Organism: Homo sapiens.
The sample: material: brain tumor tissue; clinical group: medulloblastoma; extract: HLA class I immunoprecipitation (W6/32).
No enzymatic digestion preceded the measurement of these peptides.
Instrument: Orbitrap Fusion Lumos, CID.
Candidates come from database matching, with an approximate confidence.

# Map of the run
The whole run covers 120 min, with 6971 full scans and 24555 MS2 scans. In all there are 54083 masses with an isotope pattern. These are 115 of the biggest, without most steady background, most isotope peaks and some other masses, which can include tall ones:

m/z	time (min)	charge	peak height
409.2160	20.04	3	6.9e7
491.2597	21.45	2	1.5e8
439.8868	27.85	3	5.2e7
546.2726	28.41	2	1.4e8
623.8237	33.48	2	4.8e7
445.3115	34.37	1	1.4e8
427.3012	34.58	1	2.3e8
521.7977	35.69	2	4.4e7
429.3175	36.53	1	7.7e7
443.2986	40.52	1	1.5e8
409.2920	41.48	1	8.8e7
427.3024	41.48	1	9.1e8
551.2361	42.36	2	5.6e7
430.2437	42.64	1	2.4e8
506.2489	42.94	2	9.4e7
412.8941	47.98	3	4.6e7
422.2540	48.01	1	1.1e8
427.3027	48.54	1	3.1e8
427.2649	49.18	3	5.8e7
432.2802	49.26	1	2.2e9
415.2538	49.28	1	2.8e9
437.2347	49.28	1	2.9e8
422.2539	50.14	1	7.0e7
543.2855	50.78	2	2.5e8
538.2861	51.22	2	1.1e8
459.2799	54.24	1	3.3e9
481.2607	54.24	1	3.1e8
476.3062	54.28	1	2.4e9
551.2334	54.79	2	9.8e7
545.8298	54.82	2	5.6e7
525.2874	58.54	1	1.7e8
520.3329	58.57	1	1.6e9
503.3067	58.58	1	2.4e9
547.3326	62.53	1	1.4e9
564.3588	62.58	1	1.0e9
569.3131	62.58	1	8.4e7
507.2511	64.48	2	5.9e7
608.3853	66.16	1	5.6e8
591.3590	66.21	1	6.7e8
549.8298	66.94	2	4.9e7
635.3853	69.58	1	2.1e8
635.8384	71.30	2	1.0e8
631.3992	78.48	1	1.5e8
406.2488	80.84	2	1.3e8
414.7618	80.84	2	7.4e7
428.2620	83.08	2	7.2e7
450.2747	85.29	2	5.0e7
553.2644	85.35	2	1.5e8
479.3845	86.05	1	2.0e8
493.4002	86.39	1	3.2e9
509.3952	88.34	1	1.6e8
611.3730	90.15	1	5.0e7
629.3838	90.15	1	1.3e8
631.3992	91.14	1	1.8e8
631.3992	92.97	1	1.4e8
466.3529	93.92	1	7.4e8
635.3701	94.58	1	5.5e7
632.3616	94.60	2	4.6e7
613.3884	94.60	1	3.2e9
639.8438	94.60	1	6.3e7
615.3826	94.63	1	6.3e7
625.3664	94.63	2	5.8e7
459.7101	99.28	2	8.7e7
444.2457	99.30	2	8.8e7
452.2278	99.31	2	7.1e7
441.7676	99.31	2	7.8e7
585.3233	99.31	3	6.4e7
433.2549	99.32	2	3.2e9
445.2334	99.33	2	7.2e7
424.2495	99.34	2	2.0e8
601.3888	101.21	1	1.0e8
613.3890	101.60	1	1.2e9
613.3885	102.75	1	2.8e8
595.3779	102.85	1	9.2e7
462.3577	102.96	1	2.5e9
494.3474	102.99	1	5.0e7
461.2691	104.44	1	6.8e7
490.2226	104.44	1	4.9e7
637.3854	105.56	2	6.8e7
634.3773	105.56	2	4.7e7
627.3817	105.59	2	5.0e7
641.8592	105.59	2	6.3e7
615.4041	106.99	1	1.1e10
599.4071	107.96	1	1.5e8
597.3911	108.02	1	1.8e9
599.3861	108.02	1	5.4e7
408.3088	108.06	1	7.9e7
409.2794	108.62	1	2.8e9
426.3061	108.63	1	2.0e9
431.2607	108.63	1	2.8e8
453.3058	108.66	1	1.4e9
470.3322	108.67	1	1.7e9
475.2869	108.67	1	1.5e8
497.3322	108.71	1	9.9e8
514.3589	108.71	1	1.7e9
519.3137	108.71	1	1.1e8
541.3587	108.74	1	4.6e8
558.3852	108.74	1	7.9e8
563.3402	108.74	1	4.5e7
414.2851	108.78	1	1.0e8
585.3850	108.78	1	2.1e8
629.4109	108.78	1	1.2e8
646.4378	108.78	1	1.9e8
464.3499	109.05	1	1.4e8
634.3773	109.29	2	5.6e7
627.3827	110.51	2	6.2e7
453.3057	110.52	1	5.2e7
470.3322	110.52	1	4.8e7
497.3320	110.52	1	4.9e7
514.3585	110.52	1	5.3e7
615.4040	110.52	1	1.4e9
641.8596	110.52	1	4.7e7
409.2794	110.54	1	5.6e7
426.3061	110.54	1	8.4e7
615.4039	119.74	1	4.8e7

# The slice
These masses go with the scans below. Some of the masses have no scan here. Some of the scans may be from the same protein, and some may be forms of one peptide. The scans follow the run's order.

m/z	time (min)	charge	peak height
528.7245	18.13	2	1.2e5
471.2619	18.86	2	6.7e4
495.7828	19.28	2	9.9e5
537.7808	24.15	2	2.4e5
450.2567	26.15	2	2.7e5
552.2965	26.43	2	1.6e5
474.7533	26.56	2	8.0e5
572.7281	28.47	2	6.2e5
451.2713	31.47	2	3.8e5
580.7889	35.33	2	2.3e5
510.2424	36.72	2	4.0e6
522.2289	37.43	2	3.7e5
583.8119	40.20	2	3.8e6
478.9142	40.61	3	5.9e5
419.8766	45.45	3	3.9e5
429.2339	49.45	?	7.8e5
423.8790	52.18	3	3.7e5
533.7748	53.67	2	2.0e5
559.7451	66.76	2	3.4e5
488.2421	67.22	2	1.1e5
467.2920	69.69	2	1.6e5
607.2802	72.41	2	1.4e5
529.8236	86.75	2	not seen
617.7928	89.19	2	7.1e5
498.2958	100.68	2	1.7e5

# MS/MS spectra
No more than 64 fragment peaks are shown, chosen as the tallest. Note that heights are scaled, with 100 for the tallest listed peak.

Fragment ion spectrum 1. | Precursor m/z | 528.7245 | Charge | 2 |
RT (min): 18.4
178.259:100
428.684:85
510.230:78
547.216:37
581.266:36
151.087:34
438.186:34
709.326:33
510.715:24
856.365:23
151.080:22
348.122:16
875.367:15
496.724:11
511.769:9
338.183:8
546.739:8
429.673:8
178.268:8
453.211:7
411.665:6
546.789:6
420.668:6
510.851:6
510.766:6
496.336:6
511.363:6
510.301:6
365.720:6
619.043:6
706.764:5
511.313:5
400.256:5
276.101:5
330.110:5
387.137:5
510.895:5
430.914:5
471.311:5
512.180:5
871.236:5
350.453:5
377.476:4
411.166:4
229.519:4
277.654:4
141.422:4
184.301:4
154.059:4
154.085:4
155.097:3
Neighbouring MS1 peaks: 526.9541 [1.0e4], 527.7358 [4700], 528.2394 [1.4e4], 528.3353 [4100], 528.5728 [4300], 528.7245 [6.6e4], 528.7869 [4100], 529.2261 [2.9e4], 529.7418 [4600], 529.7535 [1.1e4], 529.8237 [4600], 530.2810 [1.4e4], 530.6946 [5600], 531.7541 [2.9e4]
Interpretation: AEM(+15.99)QAGDRY
Conf.: 0.99
Protein: Heat shock 70 kDa protein 12B (HSPA12B, Q96MM6)
Ions assigned: {"y2+ +RY": 338.183, "y3+ +D": 453.211, "y4+ +G": 510.230, "y5+ +A": 581.266, "y6+ +Q": 709.326, "y7+ +M(+15.99)": 856.365, "y7++": 428.684, "b3+ +AEM(+15.99)": 348.122, "b5+ +QA": 547.216, "b8+ +GDR": 875.367, "b8++": 438.186, "b3-H2O+": 330.110, "b8-NH3++": 429.673, "precursor-CH4SO++": 496.724, "internal M(+15.99)Q": 276.101}

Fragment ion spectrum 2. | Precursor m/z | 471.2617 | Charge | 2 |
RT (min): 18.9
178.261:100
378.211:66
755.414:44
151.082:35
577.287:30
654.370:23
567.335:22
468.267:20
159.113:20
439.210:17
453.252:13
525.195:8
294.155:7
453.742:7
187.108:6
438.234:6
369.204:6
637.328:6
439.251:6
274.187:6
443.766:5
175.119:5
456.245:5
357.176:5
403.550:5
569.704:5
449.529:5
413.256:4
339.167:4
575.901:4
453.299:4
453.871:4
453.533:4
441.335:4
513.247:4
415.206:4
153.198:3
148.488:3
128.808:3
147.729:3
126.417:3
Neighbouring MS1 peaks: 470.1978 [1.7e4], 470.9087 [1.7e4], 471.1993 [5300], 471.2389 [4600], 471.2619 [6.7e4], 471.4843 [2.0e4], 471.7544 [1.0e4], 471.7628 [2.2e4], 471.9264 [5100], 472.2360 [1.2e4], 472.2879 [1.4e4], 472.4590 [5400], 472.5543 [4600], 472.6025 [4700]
Interpretation: SVTSVGHVR
Conf.: 0.99
Protein: Caspase recruitment domain-containing protein 11 (CARD11, Q9BXL7)
Ions assigned: {"y1+ +R": 175.119, "y2+ +V": 274.187, "y4+ +GH": 468.267, "y5+ +V": 567.335, "y6+ +S": 654.370, "y7+ +T": 755.414, "y7++": 378.211, "b2+ +SV": 187.108, "y7-H2O++": 369.204, "b4-H2O+": 357.176, "b5-H2O+": 456.245, "a2+": 159.113, "internal VGH": 294.155}

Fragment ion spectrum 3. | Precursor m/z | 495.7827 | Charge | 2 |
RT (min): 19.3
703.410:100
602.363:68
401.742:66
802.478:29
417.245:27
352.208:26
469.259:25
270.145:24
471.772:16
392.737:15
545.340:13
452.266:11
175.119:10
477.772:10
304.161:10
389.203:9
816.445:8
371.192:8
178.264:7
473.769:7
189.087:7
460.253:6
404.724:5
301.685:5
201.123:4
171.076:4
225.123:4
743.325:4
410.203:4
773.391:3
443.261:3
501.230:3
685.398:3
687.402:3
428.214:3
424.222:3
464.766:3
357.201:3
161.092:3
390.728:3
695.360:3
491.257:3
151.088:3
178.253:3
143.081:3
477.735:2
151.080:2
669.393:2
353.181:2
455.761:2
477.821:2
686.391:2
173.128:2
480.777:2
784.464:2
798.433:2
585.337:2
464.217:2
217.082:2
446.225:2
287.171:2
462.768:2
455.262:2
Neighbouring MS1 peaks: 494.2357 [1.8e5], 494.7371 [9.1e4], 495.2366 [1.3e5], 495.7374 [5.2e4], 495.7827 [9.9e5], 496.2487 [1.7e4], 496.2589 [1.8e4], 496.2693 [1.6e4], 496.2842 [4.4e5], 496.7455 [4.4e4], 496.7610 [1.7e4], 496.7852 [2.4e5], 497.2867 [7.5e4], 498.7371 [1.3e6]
Interpretation: STVTGKLER
Conf.: 0.99
Protein: WD40 repeat-containing protein SMU1 (SMU1, Q2TAY7)
Ions assigned: {"y1+ +R": 175.119, "y2+ +E": 304.161, "y3+ +L": 417.245, "y4+ +K": 545.340, "y5+ +G": 602.363, "y5++": 301.685, "y6+ +T": 703.410, "y6++": 352.208, "y7+ +V": 802.478, "y7++": 401.742, "y8++ +T": 452.266, "b2+ +ST": 189.087, "b4+ +VT": 389.203, "b5+ +G": 446.225, "b7+ +KL": 687.402, "b8+ +E": 816.445, "y5-NH3+": 585.337, "y6-H2O+": 685.398, "y7-H2O+": 784.464, "y7-H2O++": 392.737, "y8-H2O++": 443.261, "b2-H2O+": 171.076, "b3-H2O+": 270.145, "b4-H2O+": 371.192, "b5-H2O+": 428.214, "b7-H2O+": 669.393, "b8-H2O+": 798.433, "a2+": 161.092, "internal TV-CO": 173.128, "internal TV": 201.123, "internal TGK": 287.171}

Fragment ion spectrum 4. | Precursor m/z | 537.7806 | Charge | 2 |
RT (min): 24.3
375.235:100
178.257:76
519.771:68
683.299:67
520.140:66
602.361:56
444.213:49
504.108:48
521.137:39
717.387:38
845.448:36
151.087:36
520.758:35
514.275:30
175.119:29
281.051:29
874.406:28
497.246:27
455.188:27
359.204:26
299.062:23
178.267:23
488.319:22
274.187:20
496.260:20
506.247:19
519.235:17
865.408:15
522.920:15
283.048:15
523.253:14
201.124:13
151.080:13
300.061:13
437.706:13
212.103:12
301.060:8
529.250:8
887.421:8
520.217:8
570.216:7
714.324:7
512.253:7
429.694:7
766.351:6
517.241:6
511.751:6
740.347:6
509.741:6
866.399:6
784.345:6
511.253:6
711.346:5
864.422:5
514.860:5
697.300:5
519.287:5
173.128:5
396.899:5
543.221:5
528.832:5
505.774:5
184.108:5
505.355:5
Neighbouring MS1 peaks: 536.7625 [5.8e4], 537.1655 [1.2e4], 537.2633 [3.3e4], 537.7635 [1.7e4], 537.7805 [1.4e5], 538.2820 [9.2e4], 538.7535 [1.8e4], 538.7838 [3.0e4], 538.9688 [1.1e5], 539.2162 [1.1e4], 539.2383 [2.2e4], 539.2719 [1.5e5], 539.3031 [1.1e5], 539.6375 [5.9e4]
Interpretation: QTQDNITVR
Conf.: 0.99
Protein: Regulator of nonsense transcripts 1 (UPF1, Q92900)
Ions assigned: {"y1+ +R": 175.119, "y2+ +V": 274.187, "y3+ +T": 375.235, "y4+ +I": 488.319, "y5+ +N": 602.361, "y6+ +D": 717.387, "y7+ +Q": 845.448, "b2-H2O+": 212.103, "b4-H2O+": 455.188, "b5-NH3+": 570.216, "b6-NH3+": 683.299, "b7-NH3+": 784.345}

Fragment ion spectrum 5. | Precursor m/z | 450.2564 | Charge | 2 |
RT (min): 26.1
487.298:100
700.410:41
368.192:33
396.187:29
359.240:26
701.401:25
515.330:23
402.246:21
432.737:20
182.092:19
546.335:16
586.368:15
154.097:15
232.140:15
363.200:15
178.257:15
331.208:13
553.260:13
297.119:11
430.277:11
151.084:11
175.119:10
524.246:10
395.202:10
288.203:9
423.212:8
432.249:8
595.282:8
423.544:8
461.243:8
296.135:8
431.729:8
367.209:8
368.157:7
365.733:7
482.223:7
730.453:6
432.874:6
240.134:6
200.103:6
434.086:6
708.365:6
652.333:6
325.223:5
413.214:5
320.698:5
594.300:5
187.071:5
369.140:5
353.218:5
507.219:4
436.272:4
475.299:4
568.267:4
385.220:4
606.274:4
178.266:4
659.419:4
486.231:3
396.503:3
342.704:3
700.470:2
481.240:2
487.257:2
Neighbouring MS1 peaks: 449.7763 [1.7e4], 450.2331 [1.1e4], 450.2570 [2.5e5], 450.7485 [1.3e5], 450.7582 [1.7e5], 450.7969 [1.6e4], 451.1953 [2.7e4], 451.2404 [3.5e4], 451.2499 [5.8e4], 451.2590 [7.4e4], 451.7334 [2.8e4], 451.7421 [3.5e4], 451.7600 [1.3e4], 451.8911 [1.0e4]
Interpretation: QANVGAALR
Conf.: 0.99
Protein: HEAT repeat-containing protein 5B (HEATR5B, Q9P2D3) (or a close relative)
Ions assigned: {"y1+ +R": 175.119, "y2+ +L": 288.203, "y3+ +A": 359.240, "y4+ +A": 430.277, "y5+ +G": 487.298, "y6+ +V": 586.368, "y7+ +N": 700.410, "b2+ +QA": 200.103, "b4+ +NV": 413.214, "b2-H2O+": 182.092, "b3-H2O+": 296.135, "b3-NH3+": 297.119, "b4-H2O+": 395.202, "b4-NH3+": 396.187, "b6-NH3+": 524.246, "b7-H2O+": 594.300, "b7-NH3+": 595.282, "b8-NH3+": 708.365, "a4+": 385.220}

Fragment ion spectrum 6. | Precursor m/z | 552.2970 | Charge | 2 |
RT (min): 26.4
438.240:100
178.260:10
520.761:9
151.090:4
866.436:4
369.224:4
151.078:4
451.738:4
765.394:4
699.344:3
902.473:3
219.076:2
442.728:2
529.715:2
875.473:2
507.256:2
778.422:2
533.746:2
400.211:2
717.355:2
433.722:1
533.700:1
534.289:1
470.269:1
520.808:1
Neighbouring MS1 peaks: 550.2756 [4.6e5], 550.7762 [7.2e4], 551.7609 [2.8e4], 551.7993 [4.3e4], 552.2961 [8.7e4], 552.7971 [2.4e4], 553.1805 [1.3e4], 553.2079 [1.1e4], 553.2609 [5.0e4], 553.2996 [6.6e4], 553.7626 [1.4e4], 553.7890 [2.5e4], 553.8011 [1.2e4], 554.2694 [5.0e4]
Interpretation: no reliable match

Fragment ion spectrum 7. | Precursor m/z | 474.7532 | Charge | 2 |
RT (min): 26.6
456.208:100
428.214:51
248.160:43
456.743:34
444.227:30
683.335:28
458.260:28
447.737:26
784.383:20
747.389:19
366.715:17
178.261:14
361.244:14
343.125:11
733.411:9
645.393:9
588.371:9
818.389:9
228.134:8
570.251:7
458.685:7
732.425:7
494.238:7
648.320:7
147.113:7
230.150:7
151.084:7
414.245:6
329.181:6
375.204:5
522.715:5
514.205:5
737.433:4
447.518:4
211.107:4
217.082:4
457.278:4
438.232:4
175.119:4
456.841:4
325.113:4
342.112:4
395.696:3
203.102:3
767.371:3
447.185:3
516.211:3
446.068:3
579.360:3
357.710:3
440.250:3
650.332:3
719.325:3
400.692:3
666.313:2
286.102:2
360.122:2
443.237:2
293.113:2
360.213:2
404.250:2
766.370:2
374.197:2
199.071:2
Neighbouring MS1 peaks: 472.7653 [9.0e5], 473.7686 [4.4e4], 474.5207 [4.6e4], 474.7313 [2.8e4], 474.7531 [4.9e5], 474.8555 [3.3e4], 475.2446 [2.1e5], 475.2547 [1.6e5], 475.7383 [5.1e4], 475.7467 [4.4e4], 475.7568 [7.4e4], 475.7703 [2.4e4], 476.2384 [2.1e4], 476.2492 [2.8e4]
Interpretation: ESSGINITK
Conf.: 0.99
Protein: Retroelement silencing factor 1 (RESF1, Q9HCM1)
Ions assigned: {"y1+ +K": 147.113, "y2+ +T": 248.160, "y3+ +I": 361.244, "y5+ +IN": 588.371, "y6+ +G": 645.393, "y7+ +S": 732.425, "y7++": 366.715, "b2+ +ES": 217.082, "y2-H2O+": 230.150, "y4-H2O+": 457.278, "y4-NH3+": 458.260, "y7-H2O++": 357.710, "b2-H2O+": 199.071, "b3-H2O+": 286.102, "b4-H2O+": 343.125, "b5-H2O+": 456.208, "b6-H2O+": 570.251, "b7-H2O+": 683.335, "b8-H2O+": 784.383, "internal IN": 228.134, "internal NIT": 329.181}

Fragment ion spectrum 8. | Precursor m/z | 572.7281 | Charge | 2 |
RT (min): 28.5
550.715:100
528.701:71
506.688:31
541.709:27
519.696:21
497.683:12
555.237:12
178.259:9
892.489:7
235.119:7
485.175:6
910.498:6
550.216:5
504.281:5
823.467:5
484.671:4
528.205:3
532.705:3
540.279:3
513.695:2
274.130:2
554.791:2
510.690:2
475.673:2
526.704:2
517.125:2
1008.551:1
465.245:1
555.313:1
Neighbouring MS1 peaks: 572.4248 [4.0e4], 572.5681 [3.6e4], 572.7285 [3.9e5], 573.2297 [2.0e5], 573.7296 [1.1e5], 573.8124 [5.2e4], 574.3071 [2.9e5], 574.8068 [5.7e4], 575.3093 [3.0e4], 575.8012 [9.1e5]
Interpretation: not identified

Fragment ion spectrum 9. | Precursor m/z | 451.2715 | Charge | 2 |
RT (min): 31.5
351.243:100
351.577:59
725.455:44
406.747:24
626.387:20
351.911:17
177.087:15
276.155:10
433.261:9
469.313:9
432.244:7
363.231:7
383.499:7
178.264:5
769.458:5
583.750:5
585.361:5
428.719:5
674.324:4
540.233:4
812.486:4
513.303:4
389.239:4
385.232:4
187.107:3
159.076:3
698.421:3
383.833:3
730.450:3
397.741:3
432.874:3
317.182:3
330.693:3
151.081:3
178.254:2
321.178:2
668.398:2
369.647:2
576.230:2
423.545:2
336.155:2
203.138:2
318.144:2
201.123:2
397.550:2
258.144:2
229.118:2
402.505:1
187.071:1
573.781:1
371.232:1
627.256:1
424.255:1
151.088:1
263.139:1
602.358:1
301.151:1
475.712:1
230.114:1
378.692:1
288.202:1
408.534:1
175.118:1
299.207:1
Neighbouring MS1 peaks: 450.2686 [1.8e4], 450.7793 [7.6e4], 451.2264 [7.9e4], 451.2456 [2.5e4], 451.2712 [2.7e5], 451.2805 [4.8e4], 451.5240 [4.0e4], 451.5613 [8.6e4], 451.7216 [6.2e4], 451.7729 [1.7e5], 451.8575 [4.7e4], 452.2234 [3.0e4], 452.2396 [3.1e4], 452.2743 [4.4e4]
Interpretation: KSTPVIVSA
Conf.: 0.99
Protein: A-kinase anchor protein 12 (AKAP12, Q02952)
Ions assigned: {"y2+ +SA": 177.087, "y3+ +V": 276.155, "y4+ +I": 389.239, "y6+ +PV": 585.361, "b3+ +KST": 317.182, "b5+ +PV": 513.303, "b6+ +I": 626.387, "b7+ +V": 725.455, "b7++": 363.231, "b8+ +S": 812.486, "b8++": 406.747, "y2-H2O+": 159.076, "y3-H2O+": 258.144, "y4-H2O+": 371.232, "y7-H2O+": 668.398, "b8-H2O++": 397.741}
Likely also present: VAKAVTQAL/2 at m/z 450.78, with y2+ 203.138, b3+ 299.207, y4+ 432.244, b5+ 469.313, b7+ 698.421, y7+ 730.450, b8+ 769.458

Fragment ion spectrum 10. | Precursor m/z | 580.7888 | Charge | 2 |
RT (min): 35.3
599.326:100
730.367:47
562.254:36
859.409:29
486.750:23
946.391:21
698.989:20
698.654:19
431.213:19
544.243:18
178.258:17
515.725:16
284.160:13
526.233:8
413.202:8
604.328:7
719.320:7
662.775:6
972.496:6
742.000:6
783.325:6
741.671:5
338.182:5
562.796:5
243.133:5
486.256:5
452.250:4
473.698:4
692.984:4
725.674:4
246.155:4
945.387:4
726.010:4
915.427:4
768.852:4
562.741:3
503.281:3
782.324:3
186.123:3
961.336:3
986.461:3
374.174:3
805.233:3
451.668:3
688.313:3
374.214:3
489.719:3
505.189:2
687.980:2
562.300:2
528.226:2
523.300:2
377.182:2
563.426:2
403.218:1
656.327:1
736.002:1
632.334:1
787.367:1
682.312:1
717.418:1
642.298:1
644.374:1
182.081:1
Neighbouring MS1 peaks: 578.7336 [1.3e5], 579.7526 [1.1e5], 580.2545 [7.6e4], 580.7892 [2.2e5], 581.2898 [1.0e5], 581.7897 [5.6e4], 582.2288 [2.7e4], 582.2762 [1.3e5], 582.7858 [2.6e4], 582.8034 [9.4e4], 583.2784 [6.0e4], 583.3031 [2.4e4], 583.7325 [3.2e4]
Interpretation: STIEMPQQAR
Conf.: 0.99
Protein: Phospholamban (PLN, P26678)
Ions assigned: {"y2+ +AR": 246.155, "y3+ +Q": 374.214, "y5+ +PQ": 599.326, "y6+ +M": 730.367, "y7+ +E": 859.409, "y8+ +I": 972.496, "y8++": 486.750, "b4+": 431.213, "b5+ +M": 562.254, "b7+ +PQ": 787.367, "b8+ +Q": 915.427, "b9+ +A": 986.461, "b3-H2O+": 284.160, "b4-H2O+": 413.202, "b5-H2O+": 544.243, "a4+": 403.218, "internal IE": 243.133, "internal IEM": 374.174}

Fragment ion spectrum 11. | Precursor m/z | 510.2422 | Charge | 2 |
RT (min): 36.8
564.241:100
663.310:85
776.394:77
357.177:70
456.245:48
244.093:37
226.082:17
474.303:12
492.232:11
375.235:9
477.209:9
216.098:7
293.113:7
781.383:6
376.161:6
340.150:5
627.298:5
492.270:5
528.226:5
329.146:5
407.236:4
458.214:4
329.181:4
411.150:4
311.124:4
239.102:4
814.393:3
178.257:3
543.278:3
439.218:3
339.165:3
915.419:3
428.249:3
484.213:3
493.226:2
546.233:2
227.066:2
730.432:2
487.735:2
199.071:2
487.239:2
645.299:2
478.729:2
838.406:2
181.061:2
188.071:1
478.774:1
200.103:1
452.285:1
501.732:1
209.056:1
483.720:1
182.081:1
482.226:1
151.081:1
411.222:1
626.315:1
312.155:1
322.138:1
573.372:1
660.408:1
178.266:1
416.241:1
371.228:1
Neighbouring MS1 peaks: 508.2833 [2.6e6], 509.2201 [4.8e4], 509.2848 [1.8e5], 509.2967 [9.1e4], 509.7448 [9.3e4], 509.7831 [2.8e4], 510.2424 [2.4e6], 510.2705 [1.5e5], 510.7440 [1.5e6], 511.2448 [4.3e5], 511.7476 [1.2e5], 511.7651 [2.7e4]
Interpretation: NELVSTHGY
Conf.: 0.99
Protein: Fizzy-related protein homolog (FZR1, Q9UM11)
Ions assigned: {"y1+ +Y": 182.081, "y2+ +G": 239.102, "y3+ +H": 376.161, "y4+ +T": 477.209, "y5+ +S": 564.241, "y6+ +V": 663.310, "y7+ +L": 776.394, "b2+ +NE": 244.093, "b3+ +L": 357.177, "b4+ +V": 456.245, "b5+ +S": 543.278, "b7+ +TH": 781.383, "b8+ +G": 838.406, "y5-H2O+": 546.233, "y6-H2O+": 645.299, "b2-H2O+": 226.082, "b2-NH3+": 227.066, "b3-H2O+": 339.165, "b3-NH3+": 340.150, "b4-NH3+": 439.218, "b6-H2O+": 626.315, "b6-NH3+": 627.298, "a2+": 216.098, "a3+": 329.181, "a4+": 428.249, "precursor-NH3++": 501.732}
Likely also present: ETESVVSLR/2 at m/z 510.27, with y3+ 375.235, y4+ 474.303, y5+ 573.372, y6+ 660.408

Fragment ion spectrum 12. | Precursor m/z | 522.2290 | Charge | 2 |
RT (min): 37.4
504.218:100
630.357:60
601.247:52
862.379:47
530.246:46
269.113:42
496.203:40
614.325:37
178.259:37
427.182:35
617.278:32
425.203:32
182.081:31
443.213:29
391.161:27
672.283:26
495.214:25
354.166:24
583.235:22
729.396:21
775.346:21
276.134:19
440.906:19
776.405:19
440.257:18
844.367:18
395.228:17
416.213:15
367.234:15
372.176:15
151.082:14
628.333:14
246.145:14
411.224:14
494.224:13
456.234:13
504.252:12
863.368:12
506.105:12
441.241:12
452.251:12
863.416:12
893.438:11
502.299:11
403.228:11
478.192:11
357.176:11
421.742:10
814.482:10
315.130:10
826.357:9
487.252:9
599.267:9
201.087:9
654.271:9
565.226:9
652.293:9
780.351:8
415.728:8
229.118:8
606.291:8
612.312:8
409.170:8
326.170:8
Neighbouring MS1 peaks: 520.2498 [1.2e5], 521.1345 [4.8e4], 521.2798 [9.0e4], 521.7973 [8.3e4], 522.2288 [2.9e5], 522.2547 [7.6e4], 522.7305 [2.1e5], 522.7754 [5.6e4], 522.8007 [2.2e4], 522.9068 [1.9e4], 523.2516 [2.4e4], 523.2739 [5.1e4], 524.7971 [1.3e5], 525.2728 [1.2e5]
Interpretation: EEIASSGTSY
Conf.: 0.99
Protein: Regulator of nonsense transcripts 1 (UPF1, Q92900)
Ions assigned: {"y1+ +Y": 182.081, "y2+ +S": 269.113, "y4+ +GT": 427.182, "y6+ +SS": 601.247, "y7+ +A": 672.283, "b3+ +EEI": 372.176, "b4+ +A": 443.213, "b5+ +S": 530.246, "b6+ +S": 617.278, "b8+ +GT": 775.346, "b9+ +S": 862.379, "y4-H2O+": 409.170, "y5-H2O+": 496.203, "y6-H2O+": 583.235, "y7-H2O+": 654.271, "b3-H2O+": 354.166, "b4-H2O+": 425.203, "b6-H2O+": 599.267, "b9-H2O+": 844.367}

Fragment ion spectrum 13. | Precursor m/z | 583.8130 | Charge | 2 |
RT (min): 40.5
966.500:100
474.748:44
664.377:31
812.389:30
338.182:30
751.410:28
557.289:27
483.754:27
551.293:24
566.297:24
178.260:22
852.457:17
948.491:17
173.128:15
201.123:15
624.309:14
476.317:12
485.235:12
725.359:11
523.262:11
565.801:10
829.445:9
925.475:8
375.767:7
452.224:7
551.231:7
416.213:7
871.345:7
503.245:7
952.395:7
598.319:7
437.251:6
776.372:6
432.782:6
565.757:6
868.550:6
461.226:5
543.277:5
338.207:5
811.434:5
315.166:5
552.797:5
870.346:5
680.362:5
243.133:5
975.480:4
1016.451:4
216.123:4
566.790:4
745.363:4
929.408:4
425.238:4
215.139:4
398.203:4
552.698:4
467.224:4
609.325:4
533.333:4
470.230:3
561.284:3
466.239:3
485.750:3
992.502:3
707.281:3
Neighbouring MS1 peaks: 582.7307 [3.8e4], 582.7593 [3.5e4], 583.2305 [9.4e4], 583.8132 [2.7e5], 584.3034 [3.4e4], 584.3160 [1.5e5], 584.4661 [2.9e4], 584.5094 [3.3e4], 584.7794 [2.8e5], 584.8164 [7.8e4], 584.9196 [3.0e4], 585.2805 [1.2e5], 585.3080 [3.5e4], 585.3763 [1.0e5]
Interpretation: TVNTSLNVYR
Conf.: 0.99
Protein: Complex I assembly factor TIMMDC1, mitochondrial (TIMMDC1, Q9NPL8)
Ions assigned: {"y2+ +YR": 338.182, "y3+ +V": 437.251, "y4+ +N": 551.293, "y5+ +L": 664.377, "y6+ +S": 751.410, "y7+ +T": 852.457, "y8+ +N": 966.500, "y8++": 483.754, "b2+ +TV": 201.123, "b3+ +N": 315.166, "b4+ +T": 416.213, "b5+ +S": 503.245, "b8+ +LNV": 829.445, "b9+ +Y": 992.502, "y8-H2O+": 948.491, "y8-H2O++": 474.748, "b4-H2O+": 398.203, "b5-H2O+": 485.235, "b6-H2O+": 598.319, "b8-H2O+": 811.434, "b9-NH3+": 975.480, "a2+": 173.128}

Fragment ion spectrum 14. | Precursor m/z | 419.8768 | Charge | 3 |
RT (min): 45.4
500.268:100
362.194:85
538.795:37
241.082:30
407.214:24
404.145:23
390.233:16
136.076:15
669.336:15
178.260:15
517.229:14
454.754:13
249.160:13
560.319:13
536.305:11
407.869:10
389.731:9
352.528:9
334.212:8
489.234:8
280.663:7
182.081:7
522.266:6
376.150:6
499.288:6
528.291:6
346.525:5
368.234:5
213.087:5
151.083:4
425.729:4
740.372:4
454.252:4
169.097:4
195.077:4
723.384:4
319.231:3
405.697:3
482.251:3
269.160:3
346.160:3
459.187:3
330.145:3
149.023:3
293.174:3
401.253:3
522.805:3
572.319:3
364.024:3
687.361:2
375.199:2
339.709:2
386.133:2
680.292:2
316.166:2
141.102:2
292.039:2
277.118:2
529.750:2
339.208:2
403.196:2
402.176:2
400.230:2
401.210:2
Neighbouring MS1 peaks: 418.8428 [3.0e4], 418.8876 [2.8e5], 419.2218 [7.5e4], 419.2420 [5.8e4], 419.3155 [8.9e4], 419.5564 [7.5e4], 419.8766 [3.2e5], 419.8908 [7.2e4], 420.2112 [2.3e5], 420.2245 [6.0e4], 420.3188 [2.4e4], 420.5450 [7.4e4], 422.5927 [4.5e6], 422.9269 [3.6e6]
Interpretation: EEYLYYKHL
Conf.: 0.99
Protein: Nuclear receptor subfamily 5 group A member 2 (NR5A2, O00482)
Ions assigned: {"y2+ +HL": 269.160, "y4+ +YK": 560.319, "y4++": 280.663, "y5+ +Y": 723.384, "y5++": 362.194, "y7++ +YL": 500.268, "b2-H2O+": 241.082, "b3-H2O+": 404.145, "b4-H2O+": 517.229, "b5-H2O+": 680.292, "Imm-Y": 136.076}

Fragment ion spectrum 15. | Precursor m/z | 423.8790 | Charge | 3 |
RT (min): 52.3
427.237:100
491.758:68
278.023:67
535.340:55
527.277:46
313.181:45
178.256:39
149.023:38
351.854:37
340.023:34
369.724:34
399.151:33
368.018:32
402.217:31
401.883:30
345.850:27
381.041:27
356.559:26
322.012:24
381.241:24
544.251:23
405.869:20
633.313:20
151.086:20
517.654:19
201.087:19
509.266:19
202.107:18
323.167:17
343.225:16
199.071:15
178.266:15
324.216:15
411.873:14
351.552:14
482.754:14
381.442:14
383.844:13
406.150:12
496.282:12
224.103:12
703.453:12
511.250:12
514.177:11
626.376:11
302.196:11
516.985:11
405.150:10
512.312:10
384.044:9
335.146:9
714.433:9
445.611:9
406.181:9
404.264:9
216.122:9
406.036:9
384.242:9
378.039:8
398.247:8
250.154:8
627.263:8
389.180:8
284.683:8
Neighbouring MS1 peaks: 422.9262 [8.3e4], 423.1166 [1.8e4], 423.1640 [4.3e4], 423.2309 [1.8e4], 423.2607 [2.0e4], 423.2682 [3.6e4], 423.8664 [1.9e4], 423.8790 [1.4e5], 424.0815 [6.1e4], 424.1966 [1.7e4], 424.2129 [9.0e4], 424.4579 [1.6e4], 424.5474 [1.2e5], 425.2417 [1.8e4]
Interpretation: ESAEDIFFRR
Conf.: 0.99
Protein: Splicing factor Cactin (CACTIN, Q8WUQ7)
Ions assigned: {"y4++": 313.181, "y5++ +I": 369.724, "y6++ +D": 427.237, "y7++ +E": 491.758, "y8++ +A": 527.277, "y8+++": 351.854, "y7-H2O++": 482.754, "b2-H2O+": 199.071, "b4-H2O+": 399.151, "b5-H2O+": 514.177, "b6-H2O+": 627.263}

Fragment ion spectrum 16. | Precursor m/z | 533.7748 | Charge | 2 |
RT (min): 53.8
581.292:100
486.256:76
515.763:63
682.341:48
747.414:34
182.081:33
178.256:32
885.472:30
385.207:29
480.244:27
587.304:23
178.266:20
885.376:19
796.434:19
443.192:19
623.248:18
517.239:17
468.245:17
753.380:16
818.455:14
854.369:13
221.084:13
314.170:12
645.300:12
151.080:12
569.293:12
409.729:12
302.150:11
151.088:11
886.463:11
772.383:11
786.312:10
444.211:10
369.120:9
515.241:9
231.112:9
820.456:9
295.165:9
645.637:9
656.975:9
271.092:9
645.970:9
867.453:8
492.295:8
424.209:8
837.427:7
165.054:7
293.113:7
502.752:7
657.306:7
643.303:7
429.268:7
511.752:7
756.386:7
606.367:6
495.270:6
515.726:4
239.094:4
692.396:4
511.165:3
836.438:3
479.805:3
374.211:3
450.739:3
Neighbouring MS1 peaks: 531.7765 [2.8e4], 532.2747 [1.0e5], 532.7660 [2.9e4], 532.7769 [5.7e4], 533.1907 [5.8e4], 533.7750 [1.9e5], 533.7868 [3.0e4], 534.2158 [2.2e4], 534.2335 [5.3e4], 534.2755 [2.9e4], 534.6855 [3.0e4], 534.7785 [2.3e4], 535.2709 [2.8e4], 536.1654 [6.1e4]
Interpretation: AEIATTGQLY
Conf.: 0.99
Protein: Brevican core protein (BCAN, Q96GW7)
Ions assigned: {"y1+ +Y": 182.081, "y2+ +L": 295.165, "y4+ +GQ": 480.244, "y5+ +T": 581.292, "y6+ +T": 682.341, "y7+ +A": 753.380, "b3+ +AEI": 314.170, "b4+ +A": 385.207, "b5+ +T": 486.256, "b6+ +T": 587.304, "b8+ +GQ": 772.383, "b9+ +L": 885.472, "b5-H2O+": 468.245, "b6-H2O+": 569.293, "b9-H2O+": 867.453}

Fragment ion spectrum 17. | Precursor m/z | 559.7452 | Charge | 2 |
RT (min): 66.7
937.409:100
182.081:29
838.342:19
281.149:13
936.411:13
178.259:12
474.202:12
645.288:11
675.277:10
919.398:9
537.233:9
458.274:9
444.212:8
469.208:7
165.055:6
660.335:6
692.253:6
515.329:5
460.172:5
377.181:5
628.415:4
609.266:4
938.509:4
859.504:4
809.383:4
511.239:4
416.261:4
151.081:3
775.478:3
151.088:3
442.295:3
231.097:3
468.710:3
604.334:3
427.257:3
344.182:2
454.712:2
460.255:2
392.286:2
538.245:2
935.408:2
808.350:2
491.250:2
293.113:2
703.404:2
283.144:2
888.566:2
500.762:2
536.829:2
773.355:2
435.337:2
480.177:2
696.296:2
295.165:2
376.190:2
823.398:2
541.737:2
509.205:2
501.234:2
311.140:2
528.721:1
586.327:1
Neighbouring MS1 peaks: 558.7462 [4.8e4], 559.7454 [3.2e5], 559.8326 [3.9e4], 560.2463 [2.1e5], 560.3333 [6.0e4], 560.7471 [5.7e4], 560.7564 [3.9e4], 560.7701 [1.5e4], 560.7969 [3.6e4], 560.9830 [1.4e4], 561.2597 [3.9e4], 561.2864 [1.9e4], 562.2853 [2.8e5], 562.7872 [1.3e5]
Interpretation: FYYSGGYVY
Conf.: 0.99
Protein: FERM domain-containing protein 4B (FRMD4B, Q9Y2L6)
Ions assigned: {"y1+ +Y": 182.081, "y2+ +V": 281.149, "y3+ +Y": 444.212, "y4+ +G": 501.234, "y6+ +SG": 645.288, "y7+ +Y": 808.350, "b2+ +FY": 311.140, "b3+ +Y": 474.202, "b6+ +SGG": 675.277, "b7+ +Y": 838.342, "b8+ +V": 937.409, "b8-H2O+": 919.398, "a2+": 283.144, "internal GGYV": 377.181}

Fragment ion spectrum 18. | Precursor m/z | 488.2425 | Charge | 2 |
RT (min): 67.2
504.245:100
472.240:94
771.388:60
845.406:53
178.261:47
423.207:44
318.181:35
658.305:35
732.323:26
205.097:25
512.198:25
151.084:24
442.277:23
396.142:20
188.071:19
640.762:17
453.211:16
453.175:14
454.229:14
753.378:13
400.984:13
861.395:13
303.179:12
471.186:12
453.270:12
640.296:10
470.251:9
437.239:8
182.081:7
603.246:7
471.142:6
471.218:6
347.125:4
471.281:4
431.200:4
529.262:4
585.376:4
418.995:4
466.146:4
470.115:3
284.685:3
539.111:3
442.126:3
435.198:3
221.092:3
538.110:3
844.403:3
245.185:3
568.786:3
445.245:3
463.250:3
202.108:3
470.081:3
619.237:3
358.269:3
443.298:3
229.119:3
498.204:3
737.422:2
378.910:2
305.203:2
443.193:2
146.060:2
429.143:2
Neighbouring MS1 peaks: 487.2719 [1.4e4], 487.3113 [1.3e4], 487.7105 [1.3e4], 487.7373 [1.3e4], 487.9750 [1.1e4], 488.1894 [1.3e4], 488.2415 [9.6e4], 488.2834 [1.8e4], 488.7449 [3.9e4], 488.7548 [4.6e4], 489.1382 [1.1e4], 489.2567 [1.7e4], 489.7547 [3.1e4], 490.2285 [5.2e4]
Interpretation: VESGVGELW
Conf.: 0.99
Protein: Heat shock 70 kDa protein 12B (HSPA12B, Q96MM6)
Ions assigned: {"y1+ +W": 205.097, "y2+ +L": 318.181, "y4+ +GE": 504.245, "b2+ +VE": 229.119, "b5+ +SGV": 472.240, "b6+ +G": 529.262, "b7+ +E": 658.305, "b8+ +L": 771.388, "b5-H2O+": 454.229, "b7-H2O+": 640.296, "b8-H2O+": 753.378}

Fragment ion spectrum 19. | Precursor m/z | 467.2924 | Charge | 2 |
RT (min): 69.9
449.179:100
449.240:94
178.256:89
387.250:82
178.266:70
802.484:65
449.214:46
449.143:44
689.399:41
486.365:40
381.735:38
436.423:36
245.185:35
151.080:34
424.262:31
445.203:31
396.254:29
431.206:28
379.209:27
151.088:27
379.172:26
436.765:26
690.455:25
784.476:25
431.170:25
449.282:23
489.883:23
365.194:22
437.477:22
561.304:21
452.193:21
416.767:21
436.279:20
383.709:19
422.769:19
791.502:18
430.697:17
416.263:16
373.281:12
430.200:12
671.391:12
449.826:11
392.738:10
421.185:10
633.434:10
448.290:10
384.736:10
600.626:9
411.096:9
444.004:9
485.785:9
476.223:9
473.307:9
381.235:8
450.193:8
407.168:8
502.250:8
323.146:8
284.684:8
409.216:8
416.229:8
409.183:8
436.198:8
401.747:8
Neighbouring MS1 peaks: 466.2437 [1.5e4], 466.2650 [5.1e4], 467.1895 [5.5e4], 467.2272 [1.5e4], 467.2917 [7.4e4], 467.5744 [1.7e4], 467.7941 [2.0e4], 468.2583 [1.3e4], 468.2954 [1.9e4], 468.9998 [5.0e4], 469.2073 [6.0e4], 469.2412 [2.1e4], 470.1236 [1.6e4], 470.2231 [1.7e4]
Interpretation: AATGFLKLL
Conf.: 0.99
Protein: DIS3-like exonuclease 2 (DIS3L2, Q8IYB7)
Ions assigned: {"y2+ +LL": 245.185, "y3+ +K": 373.281, "y4+ +L": 486.365, "y5+ +F": 633.434, "y6+ +G": 690.455, "y7+ +T": 791.502, "y7++": 396.254, "b6+": 561.304, "b7+ +K": 689.399, "b8+ +L": 802.484, "b8++": 401.747, "y7-H2O++": 387.250, "y8-H2O++": 422.769, "b7-H2O+": 671.391, "b8-H2O+": 784.476, "b8-H2O++": 392.738}

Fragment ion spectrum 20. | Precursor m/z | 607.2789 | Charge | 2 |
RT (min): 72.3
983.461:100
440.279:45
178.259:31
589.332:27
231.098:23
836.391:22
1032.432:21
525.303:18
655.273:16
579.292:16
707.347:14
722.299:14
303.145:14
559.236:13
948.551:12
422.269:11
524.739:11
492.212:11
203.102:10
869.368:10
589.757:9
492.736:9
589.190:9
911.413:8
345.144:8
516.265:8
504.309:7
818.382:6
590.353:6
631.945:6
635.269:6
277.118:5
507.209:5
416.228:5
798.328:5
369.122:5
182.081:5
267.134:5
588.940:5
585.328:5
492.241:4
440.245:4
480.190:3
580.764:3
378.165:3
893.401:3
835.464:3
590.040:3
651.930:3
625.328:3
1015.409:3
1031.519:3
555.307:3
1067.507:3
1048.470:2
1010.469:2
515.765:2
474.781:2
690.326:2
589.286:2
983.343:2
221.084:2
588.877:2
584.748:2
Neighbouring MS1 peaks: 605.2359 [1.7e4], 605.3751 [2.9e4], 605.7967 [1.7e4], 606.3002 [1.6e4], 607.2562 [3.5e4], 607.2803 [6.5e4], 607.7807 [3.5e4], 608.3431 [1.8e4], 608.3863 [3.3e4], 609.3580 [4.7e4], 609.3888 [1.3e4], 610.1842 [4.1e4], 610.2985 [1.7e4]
Interpretation: TEFEQYLHF
Conf.: 0.99
Protein: Transcription factor SOX-17 (SOX17, Q9H6I2)
Ions assigned: {"y2+ +HF": 303.145, "y3+ +L": 416.228, "y4+ +Y": 579.292, "y5+ +Q": 707.347, "y6+ +E": 836.391, "y7+ +F": 983.461, "b2+ +TE": 231.098, "b3+ +F": 378.165, "b4+ +E": 507.209, "b5+ +Q": 635.269, "b6+ +Y": 798.328, "b7+ +L": 911.413, "b8+ +H": 1048.470, "b8++": 524.739, "y5-NH3+": 690.326, "y6-H2O+": 818.382, "b7-H2O+": 893.401, "a2+": 203.102, "internal EF": 277.118}
Likely also present: SLNDEYFYY/2 at m/z 607.26, with y1+ 182.081, y2+ 345.144, y3+ 492.212, b5+ 559.236, y4+ 655.273, b6+ 722.299, b7+ 869.368, b8+ 1032.432

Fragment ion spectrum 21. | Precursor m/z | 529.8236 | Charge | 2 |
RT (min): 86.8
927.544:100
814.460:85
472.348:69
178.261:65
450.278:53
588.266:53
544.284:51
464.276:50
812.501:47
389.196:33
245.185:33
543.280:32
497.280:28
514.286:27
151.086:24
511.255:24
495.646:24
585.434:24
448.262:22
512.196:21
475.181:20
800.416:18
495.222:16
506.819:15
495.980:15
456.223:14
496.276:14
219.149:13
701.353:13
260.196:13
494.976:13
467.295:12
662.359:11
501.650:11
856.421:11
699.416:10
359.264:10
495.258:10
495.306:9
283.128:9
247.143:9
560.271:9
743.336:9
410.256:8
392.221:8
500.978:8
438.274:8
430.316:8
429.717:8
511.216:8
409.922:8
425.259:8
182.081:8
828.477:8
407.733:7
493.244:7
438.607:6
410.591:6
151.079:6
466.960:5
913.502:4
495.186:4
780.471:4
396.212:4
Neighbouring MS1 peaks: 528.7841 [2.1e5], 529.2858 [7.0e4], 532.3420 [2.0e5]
Interpretation: FVLGHFILL
Conf.: 0.70
Protein: Protein-glutamine gamma-glutamyltransferase 2 (TGM2, P21980), if the peptide is right
Ions assigned: {"y2+ +LL": 245.185, "y6+": 699.416, "y7+ +L": 812.501, "b2+ +FV": 247.143, "b7+": 814.460, "b7++": 407.733, "b8+ +L": 927.544, "b8++": 464.276, "a2+": 219.149}

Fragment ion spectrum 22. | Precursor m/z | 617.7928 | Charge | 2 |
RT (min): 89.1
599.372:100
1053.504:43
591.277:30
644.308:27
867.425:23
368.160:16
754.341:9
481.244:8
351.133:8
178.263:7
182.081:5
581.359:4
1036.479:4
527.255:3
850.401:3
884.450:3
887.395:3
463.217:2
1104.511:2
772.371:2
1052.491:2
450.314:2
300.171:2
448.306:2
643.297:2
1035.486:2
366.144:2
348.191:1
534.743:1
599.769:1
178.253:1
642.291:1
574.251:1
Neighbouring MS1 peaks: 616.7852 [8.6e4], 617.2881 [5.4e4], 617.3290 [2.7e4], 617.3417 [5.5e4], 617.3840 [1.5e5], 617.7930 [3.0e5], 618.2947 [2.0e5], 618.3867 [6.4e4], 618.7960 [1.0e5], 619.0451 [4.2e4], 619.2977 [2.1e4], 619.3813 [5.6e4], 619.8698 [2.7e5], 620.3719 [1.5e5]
Interpretation: AYLDQYLWY
Conf.: 0.99
Protein: Pre-mRNA-processing-splicing factor 8 (PRPF8, Q6P2Q9)
Ions assigned: {"y1+ +Y": 182.081, "y2+ +W": 368.160, "y3+ +L": 481.244, "y4+ +Y": 644.308, "y5+ +Q": 772.371, "y6+ +D": 887.395, "b3+ +AYL": 348.191, "b4+ +D": 463.217, "b5+ +Q": 591.277, "b6+ +Y": 754.341, "b7+ +L": 867.425, "b8+ +W": 1053.504, "b5-NH3+": 574.251, "b7-NH3+": 850.401, "b8-H2O+": 1035.486, "b8-NH3+": 1036.479, "internal LW": 300.171}

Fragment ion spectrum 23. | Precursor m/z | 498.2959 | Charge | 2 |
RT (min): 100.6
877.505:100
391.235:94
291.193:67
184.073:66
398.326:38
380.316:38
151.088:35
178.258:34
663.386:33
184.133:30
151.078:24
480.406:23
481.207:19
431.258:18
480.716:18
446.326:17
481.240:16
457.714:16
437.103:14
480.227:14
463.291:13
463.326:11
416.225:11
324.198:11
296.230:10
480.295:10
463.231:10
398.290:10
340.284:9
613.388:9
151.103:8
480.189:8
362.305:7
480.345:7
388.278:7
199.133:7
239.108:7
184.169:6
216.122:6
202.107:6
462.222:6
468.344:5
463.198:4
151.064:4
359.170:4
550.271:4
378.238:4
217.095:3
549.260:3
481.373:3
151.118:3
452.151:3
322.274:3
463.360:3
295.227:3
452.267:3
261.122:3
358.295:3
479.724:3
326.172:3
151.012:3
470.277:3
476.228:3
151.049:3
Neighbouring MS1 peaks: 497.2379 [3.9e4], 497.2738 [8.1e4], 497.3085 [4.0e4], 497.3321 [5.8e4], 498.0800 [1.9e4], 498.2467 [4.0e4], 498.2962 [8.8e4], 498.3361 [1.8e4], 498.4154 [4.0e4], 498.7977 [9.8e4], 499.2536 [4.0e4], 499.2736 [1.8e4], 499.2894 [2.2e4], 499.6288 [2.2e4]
Interpretation: no reliable match

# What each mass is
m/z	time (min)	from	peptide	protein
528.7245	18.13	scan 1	AEM(+15.99)QAGDRY	HSPA12B
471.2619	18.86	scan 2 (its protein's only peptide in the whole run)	SVTSVGHVR	CARD11 (rests on one peptide)
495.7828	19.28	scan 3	STVTGKLER	SMU1
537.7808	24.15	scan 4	QTQDNITVR	UPF1
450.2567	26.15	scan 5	QANVGAALR	HEATR5B (or a close relative)
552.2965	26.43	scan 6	unknown	-
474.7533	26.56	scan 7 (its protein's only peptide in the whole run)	ESSGINITK	RESF1 (rests on one peptide)
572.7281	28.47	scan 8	unknown	-
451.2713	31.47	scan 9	KSTPVIVSA	AKAP12
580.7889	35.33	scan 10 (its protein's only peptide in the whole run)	STIEMPQQAR	PLN (rests on one peptide)
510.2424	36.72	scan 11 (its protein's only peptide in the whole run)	NELVSTHGY	FZR1 (rests on one peptide)
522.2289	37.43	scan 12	EEIASSGTSY	UPF1
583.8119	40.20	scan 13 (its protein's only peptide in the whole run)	TVNTSLNVYR	TIMMDC1 (rests on one peptide)
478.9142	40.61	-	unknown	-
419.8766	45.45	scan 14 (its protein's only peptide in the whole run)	EEYLYYKHL	NR5A2 (rests on one peptide)
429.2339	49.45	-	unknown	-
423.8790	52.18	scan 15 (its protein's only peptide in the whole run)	ESAEDIFFRR	CACTIN (rests on one peptide)
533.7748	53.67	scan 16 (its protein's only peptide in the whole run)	AEIATTGQLY	BCAN (rests on one peptide)
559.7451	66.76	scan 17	FYYSGGYVY	FRMD4B
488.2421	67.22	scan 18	VESGVGELW	HSPA12B
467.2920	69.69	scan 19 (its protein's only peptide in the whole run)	AATGFLKLL	DIS3L2 (rests on one peptide)
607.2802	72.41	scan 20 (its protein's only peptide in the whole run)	TEFEQYLHF	SOX17 (rests on one peptide)
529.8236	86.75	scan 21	FVLGHFILL (uncertain)	TGM2, if the peptide is right
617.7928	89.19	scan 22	AYLDQYLWY	PRPF8
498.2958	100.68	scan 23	unknown	-

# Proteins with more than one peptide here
- Scans 1 and 18: 2 peptides of Heat shock 70 kDa protein 12B (HSPA12B, Q96MM6). These scans cover residues 299-316 of its 686 residues.
- Scans 4 and 12: 2 peptides of Regulator of nonsense transcripts 1 (UPF1, Q92900). These scans cover residues 324-332 and 766-775 of its 1129 residues.